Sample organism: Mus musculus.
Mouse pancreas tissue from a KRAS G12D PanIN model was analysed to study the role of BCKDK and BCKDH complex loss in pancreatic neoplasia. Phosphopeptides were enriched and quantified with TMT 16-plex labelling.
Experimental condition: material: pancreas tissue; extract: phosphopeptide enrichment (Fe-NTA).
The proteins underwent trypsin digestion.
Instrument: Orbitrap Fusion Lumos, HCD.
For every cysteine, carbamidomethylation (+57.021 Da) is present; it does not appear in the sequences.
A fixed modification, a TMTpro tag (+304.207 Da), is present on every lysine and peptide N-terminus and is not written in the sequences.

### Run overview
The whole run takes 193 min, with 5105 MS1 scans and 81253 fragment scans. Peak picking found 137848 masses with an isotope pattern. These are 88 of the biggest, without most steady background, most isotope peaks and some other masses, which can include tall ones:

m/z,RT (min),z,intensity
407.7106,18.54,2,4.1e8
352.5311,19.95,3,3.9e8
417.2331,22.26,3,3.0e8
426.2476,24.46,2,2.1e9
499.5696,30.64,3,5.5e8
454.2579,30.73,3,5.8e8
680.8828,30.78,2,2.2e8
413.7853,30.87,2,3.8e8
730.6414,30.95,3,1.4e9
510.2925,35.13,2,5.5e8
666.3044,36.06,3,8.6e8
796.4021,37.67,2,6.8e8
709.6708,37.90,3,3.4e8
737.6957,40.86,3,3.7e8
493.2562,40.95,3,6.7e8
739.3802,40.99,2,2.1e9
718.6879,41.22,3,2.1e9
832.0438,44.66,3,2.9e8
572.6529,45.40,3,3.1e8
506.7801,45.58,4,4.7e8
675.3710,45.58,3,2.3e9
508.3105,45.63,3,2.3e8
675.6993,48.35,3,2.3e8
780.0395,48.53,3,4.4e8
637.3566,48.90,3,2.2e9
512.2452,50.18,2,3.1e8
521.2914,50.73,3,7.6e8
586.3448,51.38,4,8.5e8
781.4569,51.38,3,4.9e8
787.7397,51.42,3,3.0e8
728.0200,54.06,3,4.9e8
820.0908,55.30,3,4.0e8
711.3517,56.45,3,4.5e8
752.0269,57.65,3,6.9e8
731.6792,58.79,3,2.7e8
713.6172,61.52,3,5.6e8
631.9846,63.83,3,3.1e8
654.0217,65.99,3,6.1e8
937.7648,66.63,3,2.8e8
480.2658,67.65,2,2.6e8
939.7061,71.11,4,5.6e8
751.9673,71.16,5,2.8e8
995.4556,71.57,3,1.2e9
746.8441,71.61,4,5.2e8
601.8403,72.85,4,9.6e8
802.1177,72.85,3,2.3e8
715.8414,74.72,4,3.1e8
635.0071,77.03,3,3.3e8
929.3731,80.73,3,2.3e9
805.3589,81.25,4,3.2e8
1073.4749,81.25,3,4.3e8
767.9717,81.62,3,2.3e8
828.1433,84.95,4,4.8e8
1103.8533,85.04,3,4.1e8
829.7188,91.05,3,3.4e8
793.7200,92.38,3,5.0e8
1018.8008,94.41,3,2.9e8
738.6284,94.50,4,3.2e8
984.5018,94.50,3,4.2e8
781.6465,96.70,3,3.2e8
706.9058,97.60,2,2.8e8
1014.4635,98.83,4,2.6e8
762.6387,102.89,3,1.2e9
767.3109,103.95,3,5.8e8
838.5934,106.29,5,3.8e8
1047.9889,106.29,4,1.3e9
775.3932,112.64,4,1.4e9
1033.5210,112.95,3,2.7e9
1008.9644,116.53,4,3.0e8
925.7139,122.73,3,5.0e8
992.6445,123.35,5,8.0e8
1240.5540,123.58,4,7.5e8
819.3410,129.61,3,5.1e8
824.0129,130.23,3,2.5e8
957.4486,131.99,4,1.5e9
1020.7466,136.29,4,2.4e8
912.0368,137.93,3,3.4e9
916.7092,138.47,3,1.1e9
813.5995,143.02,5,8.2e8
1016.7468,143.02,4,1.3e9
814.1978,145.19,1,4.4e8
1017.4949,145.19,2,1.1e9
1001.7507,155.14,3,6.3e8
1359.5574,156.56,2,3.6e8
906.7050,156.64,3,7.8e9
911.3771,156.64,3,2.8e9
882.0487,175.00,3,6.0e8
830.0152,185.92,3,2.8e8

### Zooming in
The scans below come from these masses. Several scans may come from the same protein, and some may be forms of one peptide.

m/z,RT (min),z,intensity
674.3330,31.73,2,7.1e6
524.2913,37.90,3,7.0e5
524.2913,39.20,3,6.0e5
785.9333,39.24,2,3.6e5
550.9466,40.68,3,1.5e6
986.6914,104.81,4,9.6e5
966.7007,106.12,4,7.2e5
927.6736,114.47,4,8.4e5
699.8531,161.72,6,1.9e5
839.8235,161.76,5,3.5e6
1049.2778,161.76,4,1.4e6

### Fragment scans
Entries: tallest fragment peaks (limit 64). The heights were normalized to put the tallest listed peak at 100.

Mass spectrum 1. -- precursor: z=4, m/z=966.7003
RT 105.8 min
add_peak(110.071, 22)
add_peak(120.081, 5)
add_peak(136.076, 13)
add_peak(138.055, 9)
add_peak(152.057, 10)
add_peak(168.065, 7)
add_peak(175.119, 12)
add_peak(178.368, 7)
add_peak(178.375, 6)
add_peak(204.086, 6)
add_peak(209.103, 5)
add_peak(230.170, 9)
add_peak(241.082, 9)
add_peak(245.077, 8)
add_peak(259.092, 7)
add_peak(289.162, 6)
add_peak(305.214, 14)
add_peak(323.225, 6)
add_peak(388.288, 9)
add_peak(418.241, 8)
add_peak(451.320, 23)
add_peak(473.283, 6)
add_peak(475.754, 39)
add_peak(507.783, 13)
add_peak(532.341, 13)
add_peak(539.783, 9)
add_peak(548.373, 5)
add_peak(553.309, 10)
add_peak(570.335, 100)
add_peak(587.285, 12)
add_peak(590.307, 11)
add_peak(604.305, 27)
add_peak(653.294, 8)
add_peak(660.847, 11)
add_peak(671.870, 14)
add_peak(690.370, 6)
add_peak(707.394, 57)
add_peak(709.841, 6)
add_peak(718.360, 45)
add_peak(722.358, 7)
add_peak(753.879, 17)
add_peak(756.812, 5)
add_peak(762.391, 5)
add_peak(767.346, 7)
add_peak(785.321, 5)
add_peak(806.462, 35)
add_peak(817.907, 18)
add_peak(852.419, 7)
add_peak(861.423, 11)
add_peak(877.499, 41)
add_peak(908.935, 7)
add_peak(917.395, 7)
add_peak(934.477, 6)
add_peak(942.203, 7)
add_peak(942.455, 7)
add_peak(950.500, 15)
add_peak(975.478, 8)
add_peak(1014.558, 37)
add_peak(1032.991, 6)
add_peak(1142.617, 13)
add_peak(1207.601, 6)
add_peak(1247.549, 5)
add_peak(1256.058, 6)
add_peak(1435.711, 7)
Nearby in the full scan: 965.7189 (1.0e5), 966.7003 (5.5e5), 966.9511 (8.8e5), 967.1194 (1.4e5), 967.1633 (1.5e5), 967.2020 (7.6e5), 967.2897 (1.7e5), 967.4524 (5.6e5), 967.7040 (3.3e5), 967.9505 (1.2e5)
Candidate: RGTFS(ph)DQELDAQSLDDEDDSLQHAVHPALNR (75%) / RGT(ph)FSDQELDAQSLDDEDDSLQHAVHPALNR (20%)
The peaks do not settle the modification site.
Assignments, assuming the first: immonium H = 110.071, immonium F = 120.081, y1 = 175.119, int. HA = 209.103, int. DE = 245.077, y2 = 289.162, whole tag = 305.214, b5-H3PO4 2+ = 418.241, y4 = 473.283, b6-H3PO4 2+ = 475.754, y9 2+ = 507.783, b7-H3PO4 2+ = 539.783, y5-NH3 = 553.309, y5 = 570.335, b8-H3PO4 2+ = 604.305, b8 2+ = 653.294, b9-H3PO4 2+ = 660.847, y12 2+ = 671.870, y6-NH3 = 690.370, y6 = 707.394, b9 2+ = 709.841, b10-H3PO4 2+ = 718.360, b11-H3PO4 2+ = 753.879, b10 2+ = 767.346, y7 = 806.462, b12-H3PO4 2+ = 817.907, b13-H3PO4 2+ = 861.423, y8 = 877.499, y16 2+ = 908.935, p-H3PO4 4+ = 942.203, p-H3PO4 4+ iso1 = 942.455, b6-H3PO4 = 950.500, b15-H3PO4 2+ = 975.478, y9 = 1014.558, b16-H3PO4 2+ = 1032.991, y10 = 1142.617, b8-H3PO4 = 1207.601, b20-H3PO4 2+ = 1256.058, b10-H3PO4 = 1435.711

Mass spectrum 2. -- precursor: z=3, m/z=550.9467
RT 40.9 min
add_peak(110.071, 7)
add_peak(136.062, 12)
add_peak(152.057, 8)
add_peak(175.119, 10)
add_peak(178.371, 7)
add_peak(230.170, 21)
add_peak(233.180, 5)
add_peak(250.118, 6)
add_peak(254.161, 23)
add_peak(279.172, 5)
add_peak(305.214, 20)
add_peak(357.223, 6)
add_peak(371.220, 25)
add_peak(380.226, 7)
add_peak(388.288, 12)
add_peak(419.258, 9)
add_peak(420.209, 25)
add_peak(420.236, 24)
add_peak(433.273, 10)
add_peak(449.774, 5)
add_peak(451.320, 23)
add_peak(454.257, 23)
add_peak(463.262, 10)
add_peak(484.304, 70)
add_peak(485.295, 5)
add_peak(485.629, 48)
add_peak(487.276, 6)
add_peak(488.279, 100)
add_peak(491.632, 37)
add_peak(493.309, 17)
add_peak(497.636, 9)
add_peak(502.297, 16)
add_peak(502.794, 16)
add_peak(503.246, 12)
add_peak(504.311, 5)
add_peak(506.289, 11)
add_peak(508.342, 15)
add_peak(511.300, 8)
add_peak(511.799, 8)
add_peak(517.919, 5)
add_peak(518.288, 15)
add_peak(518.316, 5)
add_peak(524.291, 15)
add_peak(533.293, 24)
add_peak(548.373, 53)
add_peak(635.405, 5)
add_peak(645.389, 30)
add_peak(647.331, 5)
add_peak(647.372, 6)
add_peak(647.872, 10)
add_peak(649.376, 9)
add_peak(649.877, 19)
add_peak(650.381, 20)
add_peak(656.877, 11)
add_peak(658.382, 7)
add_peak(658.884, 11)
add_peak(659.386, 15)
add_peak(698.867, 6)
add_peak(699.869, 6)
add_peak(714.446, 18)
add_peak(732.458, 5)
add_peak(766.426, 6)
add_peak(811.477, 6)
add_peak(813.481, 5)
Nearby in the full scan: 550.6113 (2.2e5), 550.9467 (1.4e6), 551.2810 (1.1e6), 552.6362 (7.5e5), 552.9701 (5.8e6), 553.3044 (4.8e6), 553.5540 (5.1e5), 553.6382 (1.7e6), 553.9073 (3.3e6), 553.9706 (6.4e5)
Candidate: NS(ph)PRPS(ph)PK (99%)
Assignments: whole tag = 305.214, b4-H3PO4 2+ = 371.220, b1 = 419.258, b4 2+ = 420.209, y1 = 451.320, y6-H3PO4 2+ = 484.304, b2-H3PO4 = 488.279, b6-H3PO4 2+ = 503.246, p-H3PO4 3+ = 518.288, y6-H2O 2+ = 524.291, y6 2+ = 533.293, y2 = 548.373, y4-H3PO4 = 714.446

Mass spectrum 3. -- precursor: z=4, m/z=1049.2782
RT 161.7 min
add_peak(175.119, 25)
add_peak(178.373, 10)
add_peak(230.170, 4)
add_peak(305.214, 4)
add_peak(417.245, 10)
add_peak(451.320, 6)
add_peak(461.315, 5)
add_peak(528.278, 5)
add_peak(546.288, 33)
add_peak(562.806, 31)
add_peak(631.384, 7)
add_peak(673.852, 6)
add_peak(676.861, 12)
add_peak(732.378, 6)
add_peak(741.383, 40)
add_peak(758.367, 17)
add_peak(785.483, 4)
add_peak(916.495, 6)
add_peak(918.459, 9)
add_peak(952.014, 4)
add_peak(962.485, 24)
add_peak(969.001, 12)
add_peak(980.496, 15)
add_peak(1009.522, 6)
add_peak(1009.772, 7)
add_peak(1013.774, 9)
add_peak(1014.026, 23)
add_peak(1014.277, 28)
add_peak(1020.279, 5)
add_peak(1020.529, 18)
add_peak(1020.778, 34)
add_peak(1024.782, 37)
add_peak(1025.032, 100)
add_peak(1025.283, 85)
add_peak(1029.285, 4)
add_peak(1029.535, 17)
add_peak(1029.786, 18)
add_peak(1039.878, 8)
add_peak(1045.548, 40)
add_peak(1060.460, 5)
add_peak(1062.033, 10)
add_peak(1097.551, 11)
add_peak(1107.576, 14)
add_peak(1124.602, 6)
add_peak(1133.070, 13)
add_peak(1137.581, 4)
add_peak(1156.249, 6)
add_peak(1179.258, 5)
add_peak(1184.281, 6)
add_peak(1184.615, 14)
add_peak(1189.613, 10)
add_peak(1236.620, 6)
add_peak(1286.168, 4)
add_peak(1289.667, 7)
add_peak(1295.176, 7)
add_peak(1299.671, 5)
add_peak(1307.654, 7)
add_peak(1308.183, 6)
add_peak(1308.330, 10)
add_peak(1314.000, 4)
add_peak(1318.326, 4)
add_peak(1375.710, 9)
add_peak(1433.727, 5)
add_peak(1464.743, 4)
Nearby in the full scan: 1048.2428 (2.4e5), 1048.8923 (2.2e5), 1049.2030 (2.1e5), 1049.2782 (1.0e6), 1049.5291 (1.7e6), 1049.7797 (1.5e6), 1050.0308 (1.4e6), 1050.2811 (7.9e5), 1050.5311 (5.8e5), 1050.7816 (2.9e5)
Candidate: RTS(ph)SEDLRDATSLLAAGEGGLLDEVEPLRPDELER (45%) / RTSS(ph)EDLRDATSLLAAGEGGLLDEVEPLRPDELER (30%) / RT(ph)SSEDLRDATSLLAAGEGGLLDEVEPLRPDELER (20%)
The peaks do not settle the modification site.
Assignments, assuming the first: y1 = 175.119, whole tag = 305.214, y3 = 417.245, b1 = 461.315, y4-H2O = 528.278, y4 = 546.288, y9 2+ = 562.806, b3-H3PO4 = 631.384, b9-H3PO4 2+ = 673.852, y11 2+ = 676.861, y12-H2O 2+ = 732.378, y12 2+ = 741.383, y6 = 758.367, b14-H3PO4 2+ = 916.495, b15-H3PO4 2+ = 952.014, b6-H3PO4 = 962.485, y17 2+ = 969.001, p-H3PO4 4+ = 1024.782, p-H3PO4 4+ iso1 = 1025.032, p-H3PO4 4+ iso2 = 1025.283, y29 3+ = 1045.548, b6 = 1060.460, y19 2+ = 1062.033, y20 2+ = 1097.551, y9-NH3 = 1107.576, y9 = 1124.602, y21 2+ = 1133.070, b20-H3PO4 2+ = 1137.581, y22 2+ = 1189.613, y10-NH3 = 1236.620, y24 2+ = 1289.667, b23-H3PO4 2+ = 1308.183, y26 2+ = 1375.710, y12-NH3 = 1464.743

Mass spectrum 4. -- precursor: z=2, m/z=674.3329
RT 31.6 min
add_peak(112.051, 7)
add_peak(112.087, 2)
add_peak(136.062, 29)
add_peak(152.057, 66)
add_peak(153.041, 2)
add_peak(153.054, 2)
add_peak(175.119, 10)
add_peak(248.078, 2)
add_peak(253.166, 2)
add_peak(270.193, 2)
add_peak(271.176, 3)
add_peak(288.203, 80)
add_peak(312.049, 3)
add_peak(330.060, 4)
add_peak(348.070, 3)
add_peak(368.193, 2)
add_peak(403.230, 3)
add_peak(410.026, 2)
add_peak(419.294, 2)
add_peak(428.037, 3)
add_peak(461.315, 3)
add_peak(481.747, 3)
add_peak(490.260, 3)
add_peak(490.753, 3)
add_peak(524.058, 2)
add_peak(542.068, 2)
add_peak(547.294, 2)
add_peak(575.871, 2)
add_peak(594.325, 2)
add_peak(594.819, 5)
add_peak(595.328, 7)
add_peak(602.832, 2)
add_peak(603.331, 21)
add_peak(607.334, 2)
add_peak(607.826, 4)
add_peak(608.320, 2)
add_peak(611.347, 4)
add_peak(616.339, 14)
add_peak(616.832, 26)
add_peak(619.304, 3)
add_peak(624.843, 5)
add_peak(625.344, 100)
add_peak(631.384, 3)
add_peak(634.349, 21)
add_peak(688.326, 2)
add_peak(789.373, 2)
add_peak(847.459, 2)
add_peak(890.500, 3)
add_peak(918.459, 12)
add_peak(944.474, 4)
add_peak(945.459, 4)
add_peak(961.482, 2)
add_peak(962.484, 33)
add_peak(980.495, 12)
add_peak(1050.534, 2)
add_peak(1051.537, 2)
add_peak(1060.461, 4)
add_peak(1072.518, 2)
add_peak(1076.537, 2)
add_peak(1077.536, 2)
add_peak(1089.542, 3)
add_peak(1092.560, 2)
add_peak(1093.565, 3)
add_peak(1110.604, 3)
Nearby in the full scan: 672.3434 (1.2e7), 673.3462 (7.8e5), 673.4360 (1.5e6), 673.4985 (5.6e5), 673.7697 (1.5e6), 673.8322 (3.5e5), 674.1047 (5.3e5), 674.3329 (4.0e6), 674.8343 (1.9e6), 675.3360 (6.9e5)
Candidate: RTS(ph)SEDLR (80%) / RT(ph)SSEDLR (15%)
The peaks do not settle the modification site.
Assignments, assuming the first: immonium R-NH3 = 112.087, y1 = 175.119, y2-H2O = 270.193, y2-NH3 = 271.176, y2 = 288.203, y3 = 403.230, b1 = 461.315, b6-H3PO4 2+ = 481.747, y5 = 619.304, p-H3PO4 2+ = 625.344, b3-H3PO4 = 631.384, y6-H3PO4 = 688.326, y7-H3PO4 = 789.373, b5-H3PO4 = 847.459, b6-H3PO4 = 962.484, b6 = 1060.461

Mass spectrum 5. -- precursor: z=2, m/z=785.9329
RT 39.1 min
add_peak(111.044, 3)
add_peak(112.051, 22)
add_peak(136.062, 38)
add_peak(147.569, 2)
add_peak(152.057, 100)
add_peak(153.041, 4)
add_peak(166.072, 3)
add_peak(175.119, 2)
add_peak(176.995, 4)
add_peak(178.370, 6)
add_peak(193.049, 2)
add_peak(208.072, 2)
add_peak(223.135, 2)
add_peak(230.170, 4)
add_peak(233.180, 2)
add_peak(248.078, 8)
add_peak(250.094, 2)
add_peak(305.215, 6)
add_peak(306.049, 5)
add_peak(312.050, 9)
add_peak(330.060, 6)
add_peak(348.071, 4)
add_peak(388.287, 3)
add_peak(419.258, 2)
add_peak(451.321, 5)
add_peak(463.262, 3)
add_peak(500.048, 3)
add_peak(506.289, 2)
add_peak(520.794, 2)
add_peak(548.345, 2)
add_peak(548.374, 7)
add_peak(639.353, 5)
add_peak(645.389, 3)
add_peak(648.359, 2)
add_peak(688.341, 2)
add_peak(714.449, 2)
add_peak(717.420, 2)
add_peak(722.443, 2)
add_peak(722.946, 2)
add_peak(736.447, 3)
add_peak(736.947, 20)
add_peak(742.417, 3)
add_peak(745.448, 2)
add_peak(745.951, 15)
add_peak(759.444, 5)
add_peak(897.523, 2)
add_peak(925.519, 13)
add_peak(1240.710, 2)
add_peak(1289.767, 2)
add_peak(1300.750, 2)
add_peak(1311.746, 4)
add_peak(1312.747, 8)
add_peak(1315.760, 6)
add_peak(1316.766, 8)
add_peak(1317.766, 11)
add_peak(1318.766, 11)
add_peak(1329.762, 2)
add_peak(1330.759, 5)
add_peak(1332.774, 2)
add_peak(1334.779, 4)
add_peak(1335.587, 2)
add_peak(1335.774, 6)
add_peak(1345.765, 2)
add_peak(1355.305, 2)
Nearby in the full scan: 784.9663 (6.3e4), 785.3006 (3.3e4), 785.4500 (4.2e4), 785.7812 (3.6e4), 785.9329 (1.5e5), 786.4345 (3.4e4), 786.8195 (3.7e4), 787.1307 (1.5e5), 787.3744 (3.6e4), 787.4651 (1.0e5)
Against scan 2, this peptide measures about 79.97 Da lighter. The peaks in common include scan 2's b1, y1 and y2.
Candidate: NSPRPS(ph)PK (90%)
Assignments: whole tag = 305.215, b1 = 419.258, y1 = 451.321, b6-H3PO4 2+ = 463.262, b2 = 506.289, y2 = 548.374, y4-H3PO4 = 714.449, p-H3PO4 2+ = 736.947, b4-NH3 = 742.417, b4 = 759.444, b6-H3PO4 = 925.519

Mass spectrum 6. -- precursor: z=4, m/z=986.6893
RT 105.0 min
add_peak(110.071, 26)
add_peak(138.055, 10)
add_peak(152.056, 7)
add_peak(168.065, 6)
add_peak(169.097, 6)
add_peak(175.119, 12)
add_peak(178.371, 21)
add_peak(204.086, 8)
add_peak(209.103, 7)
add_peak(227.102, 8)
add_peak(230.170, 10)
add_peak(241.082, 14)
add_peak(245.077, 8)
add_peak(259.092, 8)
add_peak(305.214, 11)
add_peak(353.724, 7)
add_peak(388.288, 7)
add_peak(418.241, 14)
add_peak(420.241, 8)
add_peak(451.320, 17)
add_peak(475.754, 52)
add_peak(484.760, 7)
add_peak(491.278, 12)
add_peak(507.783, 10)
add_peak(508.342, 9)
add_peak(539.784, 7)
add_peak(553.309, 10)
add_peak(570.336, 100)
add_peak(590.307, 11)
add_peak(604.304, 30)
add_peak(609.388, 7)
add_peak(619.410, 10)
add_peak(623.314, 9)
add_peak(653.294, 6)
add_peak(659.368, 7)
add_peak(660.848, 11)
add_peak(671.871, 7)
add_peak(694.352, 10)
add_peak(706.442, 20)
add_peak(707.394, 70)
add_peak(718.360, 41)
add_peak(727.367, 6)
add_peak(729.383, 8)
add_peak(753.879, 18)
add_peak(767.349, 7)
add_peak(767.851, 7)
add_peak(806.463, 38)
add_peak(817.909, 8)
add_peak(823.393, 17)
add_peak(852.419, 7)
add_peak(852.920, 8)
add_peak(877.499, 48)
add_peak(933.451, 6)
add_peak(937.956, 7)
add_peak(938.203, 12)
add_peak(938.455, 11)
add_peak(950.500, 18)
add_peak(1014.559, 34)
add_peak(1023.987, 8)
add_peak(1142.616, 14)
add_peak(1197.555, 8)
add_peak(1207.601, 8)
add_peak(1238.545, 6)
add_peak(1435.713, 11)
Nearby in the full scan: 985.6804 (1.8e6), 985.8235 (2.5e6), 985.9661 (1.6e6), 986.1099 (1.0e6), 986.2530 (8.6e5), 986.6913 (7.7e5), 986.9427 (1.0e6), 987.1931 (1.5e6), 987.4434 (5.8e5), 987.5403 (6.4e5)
Candidate: RGTFS(ph)DQELDAQS(ph)LDDEDDSLQHAVHPALNR (80%) / RGT(ph)FSDQELDAQS(ph)LDDEDDSLQHAVHPALNR (20%)
The peaks do not settle the modification site.
Assignments, assuming the first: immonium H = 110.071, int. PA = 169.097, y1 = 175.119, int. HA = 209.103, int. DE = 245.077, whole tag = 305.214, b5-H3PO4 2+ = 418.241, b6-H3PO4 2+ = 475.754, y9 2+ = 507.783, b7-H3PO4 2+ = 539.784, y5-NH3 = 553.309, y5 = 570.336, b8-H3PO4 2+ = 604.304, b8 2+ = 653.294, b9-H3PO4 2+ = 660.848, y12 2+ = 671.871, y6 = 707.394, b10-H3PO4 2+ = 718.360, y13 2+ = 729.383, b11-H3PO4 2+ = 753.879, b10 2+ = 767.349, b10 2+ iso1 = 767.851, y7 = 806.463, b12-H3PO4 2+ = 817.909, y8 = 877.499, b5 = 933.451, b6-H3PO4 = 950.500, y9 = 1014.559, y10 = 1142.616, b8-H3PO4 = 1207.601, b10-H3PO4 = 1435.713

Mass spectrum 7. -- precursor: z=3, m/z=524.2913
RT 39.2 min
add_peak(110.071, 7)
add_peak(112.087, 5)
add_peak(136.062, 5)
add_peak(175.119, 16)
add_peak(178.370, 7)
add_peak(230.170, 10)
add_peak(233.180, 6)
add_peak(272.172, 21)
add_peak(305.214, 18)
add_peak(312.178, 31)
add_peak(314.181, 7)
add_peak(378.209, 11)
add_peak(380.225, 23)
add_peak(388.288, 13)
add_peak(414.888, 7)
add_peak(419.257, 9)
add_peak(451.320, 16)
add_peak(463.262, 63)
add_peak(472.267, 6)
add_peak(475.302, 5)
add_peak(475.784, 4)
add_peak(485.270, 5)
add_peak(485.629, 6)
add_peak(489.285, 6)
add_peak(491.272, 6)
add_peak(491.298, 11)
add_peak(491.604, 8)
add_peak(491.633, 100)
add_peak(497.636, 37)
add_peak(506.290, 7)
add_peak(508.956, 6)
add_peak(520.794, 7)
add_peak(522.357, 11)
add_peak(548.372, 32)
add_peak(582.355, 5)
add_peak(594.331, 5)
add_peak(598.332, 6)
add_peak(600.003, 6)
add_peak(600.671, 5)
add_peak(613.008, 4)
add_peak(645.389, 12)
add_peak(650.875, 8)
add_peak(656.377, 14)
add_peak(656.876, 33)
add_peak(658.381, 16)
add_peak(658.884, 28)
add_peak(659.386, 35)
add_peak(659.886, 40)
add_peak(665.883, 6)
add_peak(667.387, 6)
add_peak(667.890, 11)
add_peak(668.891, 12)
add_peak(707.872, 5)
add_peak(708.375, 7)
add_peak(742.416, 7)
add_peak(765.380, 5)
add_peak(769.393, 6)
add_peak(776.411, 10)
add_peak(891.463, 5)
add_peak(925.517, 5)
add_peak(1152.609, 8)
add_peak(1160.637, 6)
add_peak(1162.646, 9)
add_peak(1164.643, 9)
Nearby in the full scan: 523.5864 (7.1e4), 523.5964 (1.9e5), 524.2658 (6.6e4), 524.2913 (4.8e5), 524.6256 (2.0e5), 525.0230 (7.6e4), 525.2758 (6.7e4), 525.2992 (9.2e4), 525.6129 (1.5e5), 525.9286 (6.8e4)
Same neutral mass as scan 5, at another charge and at about the same time. Shared peaks include that scan's b1, b2, y1 and y2.
Candidate: NSPRPS(ph)PK (99%)
Assignments: immonium R-NH3 = 112.087, whole tag = 305.214, b4 2+ = 380.225, b1 = 419.257, y1 = 451.320, b6-H3PO4 2+ = 463.262, p-H3PO4 3+ = 491.633, b2 = 506.290, y2 = 548.372, b4-NH3 = 742.416, b6-H3PO4 = 925.517, y7 = 1152.609

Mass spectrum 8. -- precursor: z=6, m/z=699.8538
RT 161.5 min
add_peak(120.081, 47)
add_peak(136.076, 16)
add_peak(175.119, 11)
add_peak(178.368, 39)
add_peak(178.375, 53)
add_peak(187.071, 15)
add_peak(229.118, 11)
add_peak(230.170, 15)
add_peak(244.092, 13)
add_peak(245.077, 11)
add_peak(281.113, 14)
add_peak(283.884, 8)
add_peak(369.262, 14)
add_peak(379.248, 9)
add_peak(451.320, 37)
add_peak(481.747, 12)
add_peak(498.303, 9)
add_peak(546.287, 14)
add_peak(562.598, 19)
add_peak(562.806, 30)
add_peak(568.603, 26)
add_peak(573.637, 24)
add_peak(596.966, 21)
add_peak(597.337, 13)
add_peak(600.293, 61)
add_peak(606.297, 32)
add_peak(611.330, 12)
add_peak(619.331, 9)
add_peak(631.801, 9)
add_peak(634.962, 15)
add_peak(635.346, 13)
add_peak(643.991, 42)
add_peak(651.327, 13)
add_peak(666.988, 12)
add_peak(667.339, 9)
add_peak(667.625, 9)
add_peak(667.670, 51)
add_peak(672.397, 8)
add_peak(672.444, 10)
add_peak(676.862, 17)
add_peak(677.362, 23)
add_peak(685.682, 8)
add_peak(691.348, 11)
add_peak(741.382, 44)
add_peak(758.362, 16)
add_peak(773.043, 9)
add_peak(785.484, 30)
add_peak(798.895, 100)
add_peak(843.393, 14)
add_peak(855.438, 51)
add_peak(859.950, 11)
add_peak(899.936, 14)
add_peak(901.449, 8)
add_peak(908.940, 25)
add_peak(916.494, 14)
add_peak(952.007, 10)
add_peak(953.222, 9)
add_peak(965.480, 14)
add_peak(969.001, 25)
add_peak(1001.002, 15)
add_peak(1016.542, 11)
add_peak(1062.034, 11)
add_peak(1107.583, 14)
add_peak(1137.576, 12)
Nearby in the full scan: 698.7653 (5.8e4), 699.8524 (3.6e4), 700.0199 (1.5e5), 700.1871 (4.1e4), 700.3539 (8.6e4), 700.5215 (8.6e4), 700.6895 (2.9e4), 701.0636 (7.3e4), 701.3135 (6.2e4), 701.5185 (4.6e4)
Candidate: RTS(ph)SEDLRDATSLLAAGEGGLLDEVEPLRPDELER (35%) / RTSS(ph)EDLRDATSLLAAGEGGLLDEVEPLRPDELER (35%) / RT(ph)SSEDLRDATSLLAAGEGGLLDEVEPLRPDELER (15%)
The peaks do not settle the modification site.
Assignments, assuming the first: y1 = 175.119, int. DA = 187.071, int. DL = 229.118, int. GEG = 244.092, int. ED = 245.077, b6-H3PO4 2+ = 481.747, y4 = 546.287, y9 2+ = 562.806, b12 3+ = 568.603, b13 3+ = 606.297, b14 3+ = 643.991, b15 3+ = 667.670, y11 2+ = 676.862, y11 2+ iso1 = 677.362, b16 3+ = 691.348, y12 2+ = 741.382, y6 = 758.362, y13 2+ = 798.895, b12-H2O 2+ = 843.393, y14 2+ = 855.438, b13-H3PO4 2+ = 859.950, b13-H2O 2+ = 899.936, b13 2+ = 908.940, b14-H3PO4 2+ = 916.494, b15-H3PO4 2+ = 952.007, b14 2+ = 965.480, y17 2+ = 969.001, b15 2+ = 1001.002, y19 2+ = 1062.034, y9-NH3 = 1107.583, b20-H3PO4 2+ = 1137.576

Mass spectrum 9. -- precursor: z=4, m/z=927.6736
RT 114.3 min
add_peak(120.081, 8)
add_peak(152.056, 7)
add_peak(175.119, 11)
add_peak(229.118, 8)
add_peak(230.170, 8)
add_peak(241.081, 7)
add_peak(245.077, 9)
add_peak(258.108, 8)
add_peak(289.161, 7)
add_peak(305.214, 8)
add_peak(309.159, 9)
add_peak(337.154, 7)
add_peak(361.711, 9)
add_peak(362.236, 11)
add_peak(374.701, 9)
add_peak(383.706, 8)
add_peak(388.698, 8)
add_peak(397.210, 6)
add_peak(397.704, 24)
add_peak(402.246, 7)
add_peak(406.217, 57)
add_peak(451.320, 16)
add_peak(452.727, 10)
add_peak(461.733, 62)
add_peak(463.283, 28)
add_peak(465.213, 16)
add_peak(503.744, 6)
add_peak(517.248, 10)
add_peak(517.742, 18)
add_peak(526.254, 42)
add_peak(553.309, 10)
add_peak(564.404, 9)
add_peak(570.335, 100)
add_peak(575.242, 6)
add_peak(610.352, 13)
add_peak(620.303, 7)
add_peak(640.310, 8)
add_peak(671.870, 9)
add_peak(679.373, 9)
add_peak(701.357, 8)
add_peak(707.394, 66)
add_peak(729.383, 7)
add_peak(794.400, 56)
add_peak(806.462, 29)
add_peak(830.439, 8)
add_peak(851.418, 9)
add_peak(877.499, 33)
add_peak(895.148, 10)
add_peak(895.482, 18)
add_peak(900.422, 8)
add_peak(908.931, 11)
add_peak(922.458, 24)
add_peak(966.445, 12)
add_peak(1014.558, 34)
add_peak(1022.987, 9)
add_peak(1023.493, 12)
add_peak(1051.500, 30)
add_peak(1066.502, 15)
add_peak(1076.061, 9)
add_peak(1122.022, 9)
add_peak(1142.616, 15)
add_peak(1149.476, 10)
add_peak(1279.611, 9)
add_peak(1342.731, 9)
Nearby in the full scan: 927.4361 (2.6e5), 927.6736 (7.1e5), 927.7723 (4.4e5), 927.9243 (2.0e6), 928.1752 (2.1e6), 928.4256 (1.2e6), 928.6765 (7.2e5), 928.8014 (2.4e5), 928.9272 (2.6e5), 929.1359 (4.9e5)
Candidate: GTFS(ph)DQELDAQSLDDEDDSLQHAVHPALNR (99%)
Assignments: immonium F = 120.081, y1 = 175.119, int. LD = 229.118, int. DE = 245.077, int. QE = 258.108, y2 = 289.161, whole tag = 305.214, b1 = 362.236, y3 = 402.246, b2 = 463.283, y5-NH3 = 553.309, y5 = 570.335, b3 = 610.352, y12 2+ = 671.870, b4-H3PO4 = 679.373, y6 = 707.394, y13 2+ = 729.383, b5-H3PO4 = 794.400, y7 = 806.462, y15 2+ = 851.418, y8 = 877.499, y16-NH3 2+ = 900.422, y16 2+ = 908.931, b6-H3PO4 = 922.458, y17 2+ = 966.445, y9 = 1014.558, y18 2+ = 1022.987, y18 2+ iso1 = 1023.493, b7-H3PO4 = 1051.500, y19 2+ = 1066.502, y20-NH3 2+ = 1122.022, y10 = 1142.616, b7 = 1149.476, b9-H3PO4 = 1279.611, y12 = 1342.731

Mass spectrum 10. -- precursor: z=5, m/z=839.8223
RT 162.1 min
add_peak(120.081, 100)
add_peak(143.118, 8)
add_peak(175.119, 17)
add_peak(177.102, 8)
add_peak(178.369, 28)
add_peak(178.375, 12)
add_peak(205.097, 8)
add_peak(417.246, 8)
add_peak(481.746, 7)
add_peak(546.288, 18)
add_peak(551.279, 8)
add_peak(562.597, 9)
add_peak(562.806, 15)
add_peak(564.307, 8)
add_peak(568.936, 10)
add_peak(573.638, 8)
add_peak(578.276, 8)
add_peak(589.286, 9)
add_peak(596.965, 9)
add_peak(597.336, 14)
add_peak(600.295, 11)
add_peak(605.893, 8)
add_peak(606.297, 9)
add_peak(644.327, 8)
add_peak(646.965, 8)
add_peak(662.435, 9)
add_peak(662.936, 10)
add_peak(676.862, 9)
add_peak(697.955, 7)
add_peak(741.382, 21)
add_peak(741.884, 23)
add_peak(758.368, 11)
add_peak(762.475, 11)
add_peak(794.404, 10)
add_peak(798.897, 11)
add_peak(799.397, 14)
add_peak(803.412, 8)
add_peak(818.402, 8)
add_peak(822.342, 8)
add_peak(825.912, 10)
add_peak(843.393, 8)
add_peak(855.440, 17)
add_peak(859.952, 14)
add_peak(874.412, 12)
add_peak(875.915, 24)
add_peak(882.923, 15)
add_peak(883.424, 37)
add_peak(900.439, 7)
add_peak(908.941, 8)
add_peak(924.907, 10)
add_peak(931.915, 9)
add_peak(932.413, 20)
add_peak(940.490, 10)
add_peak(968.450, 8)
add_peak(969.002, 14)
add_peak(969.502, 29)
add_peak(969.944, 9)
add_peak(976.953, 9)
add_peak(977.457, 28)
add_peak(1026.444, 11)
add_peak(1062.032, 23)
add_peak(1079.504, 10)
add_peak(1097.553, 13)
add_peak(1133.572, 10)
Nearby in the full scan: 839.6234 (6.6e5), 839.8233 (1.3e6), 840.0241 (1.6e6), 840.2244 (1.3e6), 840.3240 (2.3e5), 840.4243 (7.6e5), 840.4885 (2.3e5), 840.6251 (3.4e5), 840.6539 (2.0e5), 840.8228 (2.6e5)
Candidate: RTS(ph)SEDLRDATSLLAAGEGGLLDEVEPLRPDELER as its M+1 isotope (35%) / RTSS(ph)EDLRDATSLLAAGEGGLLDEVEPLRPDELER as its M+1 isotope (35%) / RT(ph)SSEDLRDATSLLAAGEGGLLDEVEPLRPDELER as its M+1 isotope (20%)
The peaks do not settle the modification site.
Assignments, assuming the first: y1 = 175.119, y3 = 417.246, b6-H3PO4 2+ = 481.746, y4 = 546.288, y9 2+ = 562.806, b7-H2O 2+ = 578.276, b13 3+ = 606.297, y11 2+ = 676.862, y12 2+ = 741.382, y12 2+ iso1 = 741.884, y6 = 758.368, y13 2+ = 798.897, y13 2+ iso1 = 799.397, b12-H3PO4 2+ = 803.412, b12-H2O 2+ = 843.393, y14 2+ = 855.440, b13-H3PO4 2+ = 859.952, b13 2+ = 908.941, y16 2+ = 940.490, y17 2+ = 969.002, y17 2+ iso1 = 969.502, y19 2+ = 1062.032, y20 2+ = 1097.553

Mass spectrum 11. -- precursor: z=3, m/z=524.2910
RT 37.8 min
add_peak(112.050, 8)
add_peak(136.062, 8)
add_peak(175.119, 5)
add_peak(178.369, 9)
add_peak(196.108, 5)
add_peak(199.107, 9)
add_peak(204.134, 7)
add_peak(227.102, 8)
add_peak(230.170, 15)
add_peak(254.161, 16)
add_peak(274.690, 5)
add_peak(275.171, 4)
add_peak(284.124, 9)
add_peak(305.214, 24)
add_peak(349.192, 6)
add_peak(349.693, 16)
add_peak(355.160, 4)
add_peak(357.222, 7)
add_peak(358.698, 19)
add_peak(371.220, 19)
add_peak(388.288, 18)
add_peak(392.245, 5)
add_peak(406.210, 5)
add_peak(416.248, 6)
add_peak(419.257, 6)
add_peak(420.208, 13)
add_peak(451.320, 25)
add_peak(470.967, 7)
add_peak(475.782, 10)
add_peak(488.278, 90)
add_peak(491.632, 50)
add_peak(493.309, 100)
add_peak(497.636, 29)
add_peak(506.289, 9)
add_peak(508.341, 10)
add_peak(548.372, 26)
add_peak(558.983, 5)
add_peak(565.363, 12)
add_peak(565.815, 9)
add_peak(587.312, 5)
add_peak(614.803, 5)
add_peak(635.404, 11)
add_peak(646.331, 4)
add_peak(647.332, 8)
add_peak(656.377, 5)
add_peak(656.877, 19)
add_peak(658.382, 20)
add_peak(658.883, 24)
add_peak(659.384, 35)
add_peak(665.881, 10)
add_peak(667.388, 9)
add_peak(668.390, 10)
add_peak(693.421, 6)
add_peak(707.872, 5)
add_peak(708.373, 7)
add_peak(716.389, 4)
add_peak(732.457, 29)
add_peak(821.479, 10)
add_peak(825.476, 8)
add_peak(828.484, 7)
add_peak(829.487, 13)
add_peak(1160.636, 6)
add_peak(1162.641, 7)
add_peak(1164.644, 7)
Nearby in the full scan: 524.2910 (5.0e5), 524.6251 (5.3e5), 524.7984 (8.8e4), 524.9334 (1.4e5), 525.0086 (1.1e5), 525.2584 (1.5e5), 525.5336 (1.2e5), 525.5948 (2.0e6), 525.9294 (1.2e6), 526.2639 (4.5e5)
Same neutral mass as scan 5, at another charge. A modification may sit on another residue here, which would move the fragments between the two sites. The peaks in common include scan 5's b1, y1 and y2.
Candidate: NS(ph)PRPSPK (99%)
Assignments: int. PR = 254.161, y2 2+ = 274.690, whole tag = 305.214, b4-H3PO4 2+ = 371.220, b1 = 419.257, b4 2+ = 420.208, y1 = 451.320, b2-H3PO4 = 488.278, p-H3PO4 3+ = 491.632, y6 2+ = 493.309, y2 = 548.372, y3 = 635.404, y4 = 732.457

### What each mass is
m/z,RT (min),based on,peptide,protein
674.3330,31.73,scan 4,RTS(ph)SEDLR (site uncertain),Slain2
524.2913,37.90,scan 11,NS(ph)PRPSPK,Slain2
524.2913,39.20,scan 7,NSPRPS(ph)PK,Slain2
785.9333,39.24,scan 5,NSPRPS(ph)PK,Slain2
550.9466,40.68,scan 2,NS(ph)PRPS(ph)PK,Slain2
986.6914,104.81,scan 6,RGTFS(ph)DQELDAQS(ph)LDDEDDSLQHAVHPALNR (site uncertain),Slain2
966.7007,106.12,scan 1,RGTFS(ph)DQELDAQSLDDEDDSLQHAVHPALNR (site uncertain),Slain2
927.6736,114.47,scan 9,GTFS(ph)DQELDAQSLDDEDDSLQHAVHPALNR,Slain2
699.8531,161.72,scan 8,RTS(ph)SEDLRDATSLLAAGEGGLLDEVEPLRPDELER (site uncertain),Slain2
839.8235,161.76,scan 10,RTS(ph)SEDLRDATSLLAAGEGGLLDEVEPLRPDELER as its M+1 isotope (site uncertain),Slain2
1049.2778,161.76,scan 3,RTS(ph)SEDLRDATSLLAAGEGGLLDEVEPLRPDELER (site uncertain),Slain2

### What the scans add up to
- Scans 1, 2, 3, 4, 5, 6, 7, 8, 9, 10 and 11: 5 peptides of SLAIN motif-containing protein 2 (Slain2, Q8CI08). These scans cover residues 85-119, 312-342 and 349-356 of its 581 residues.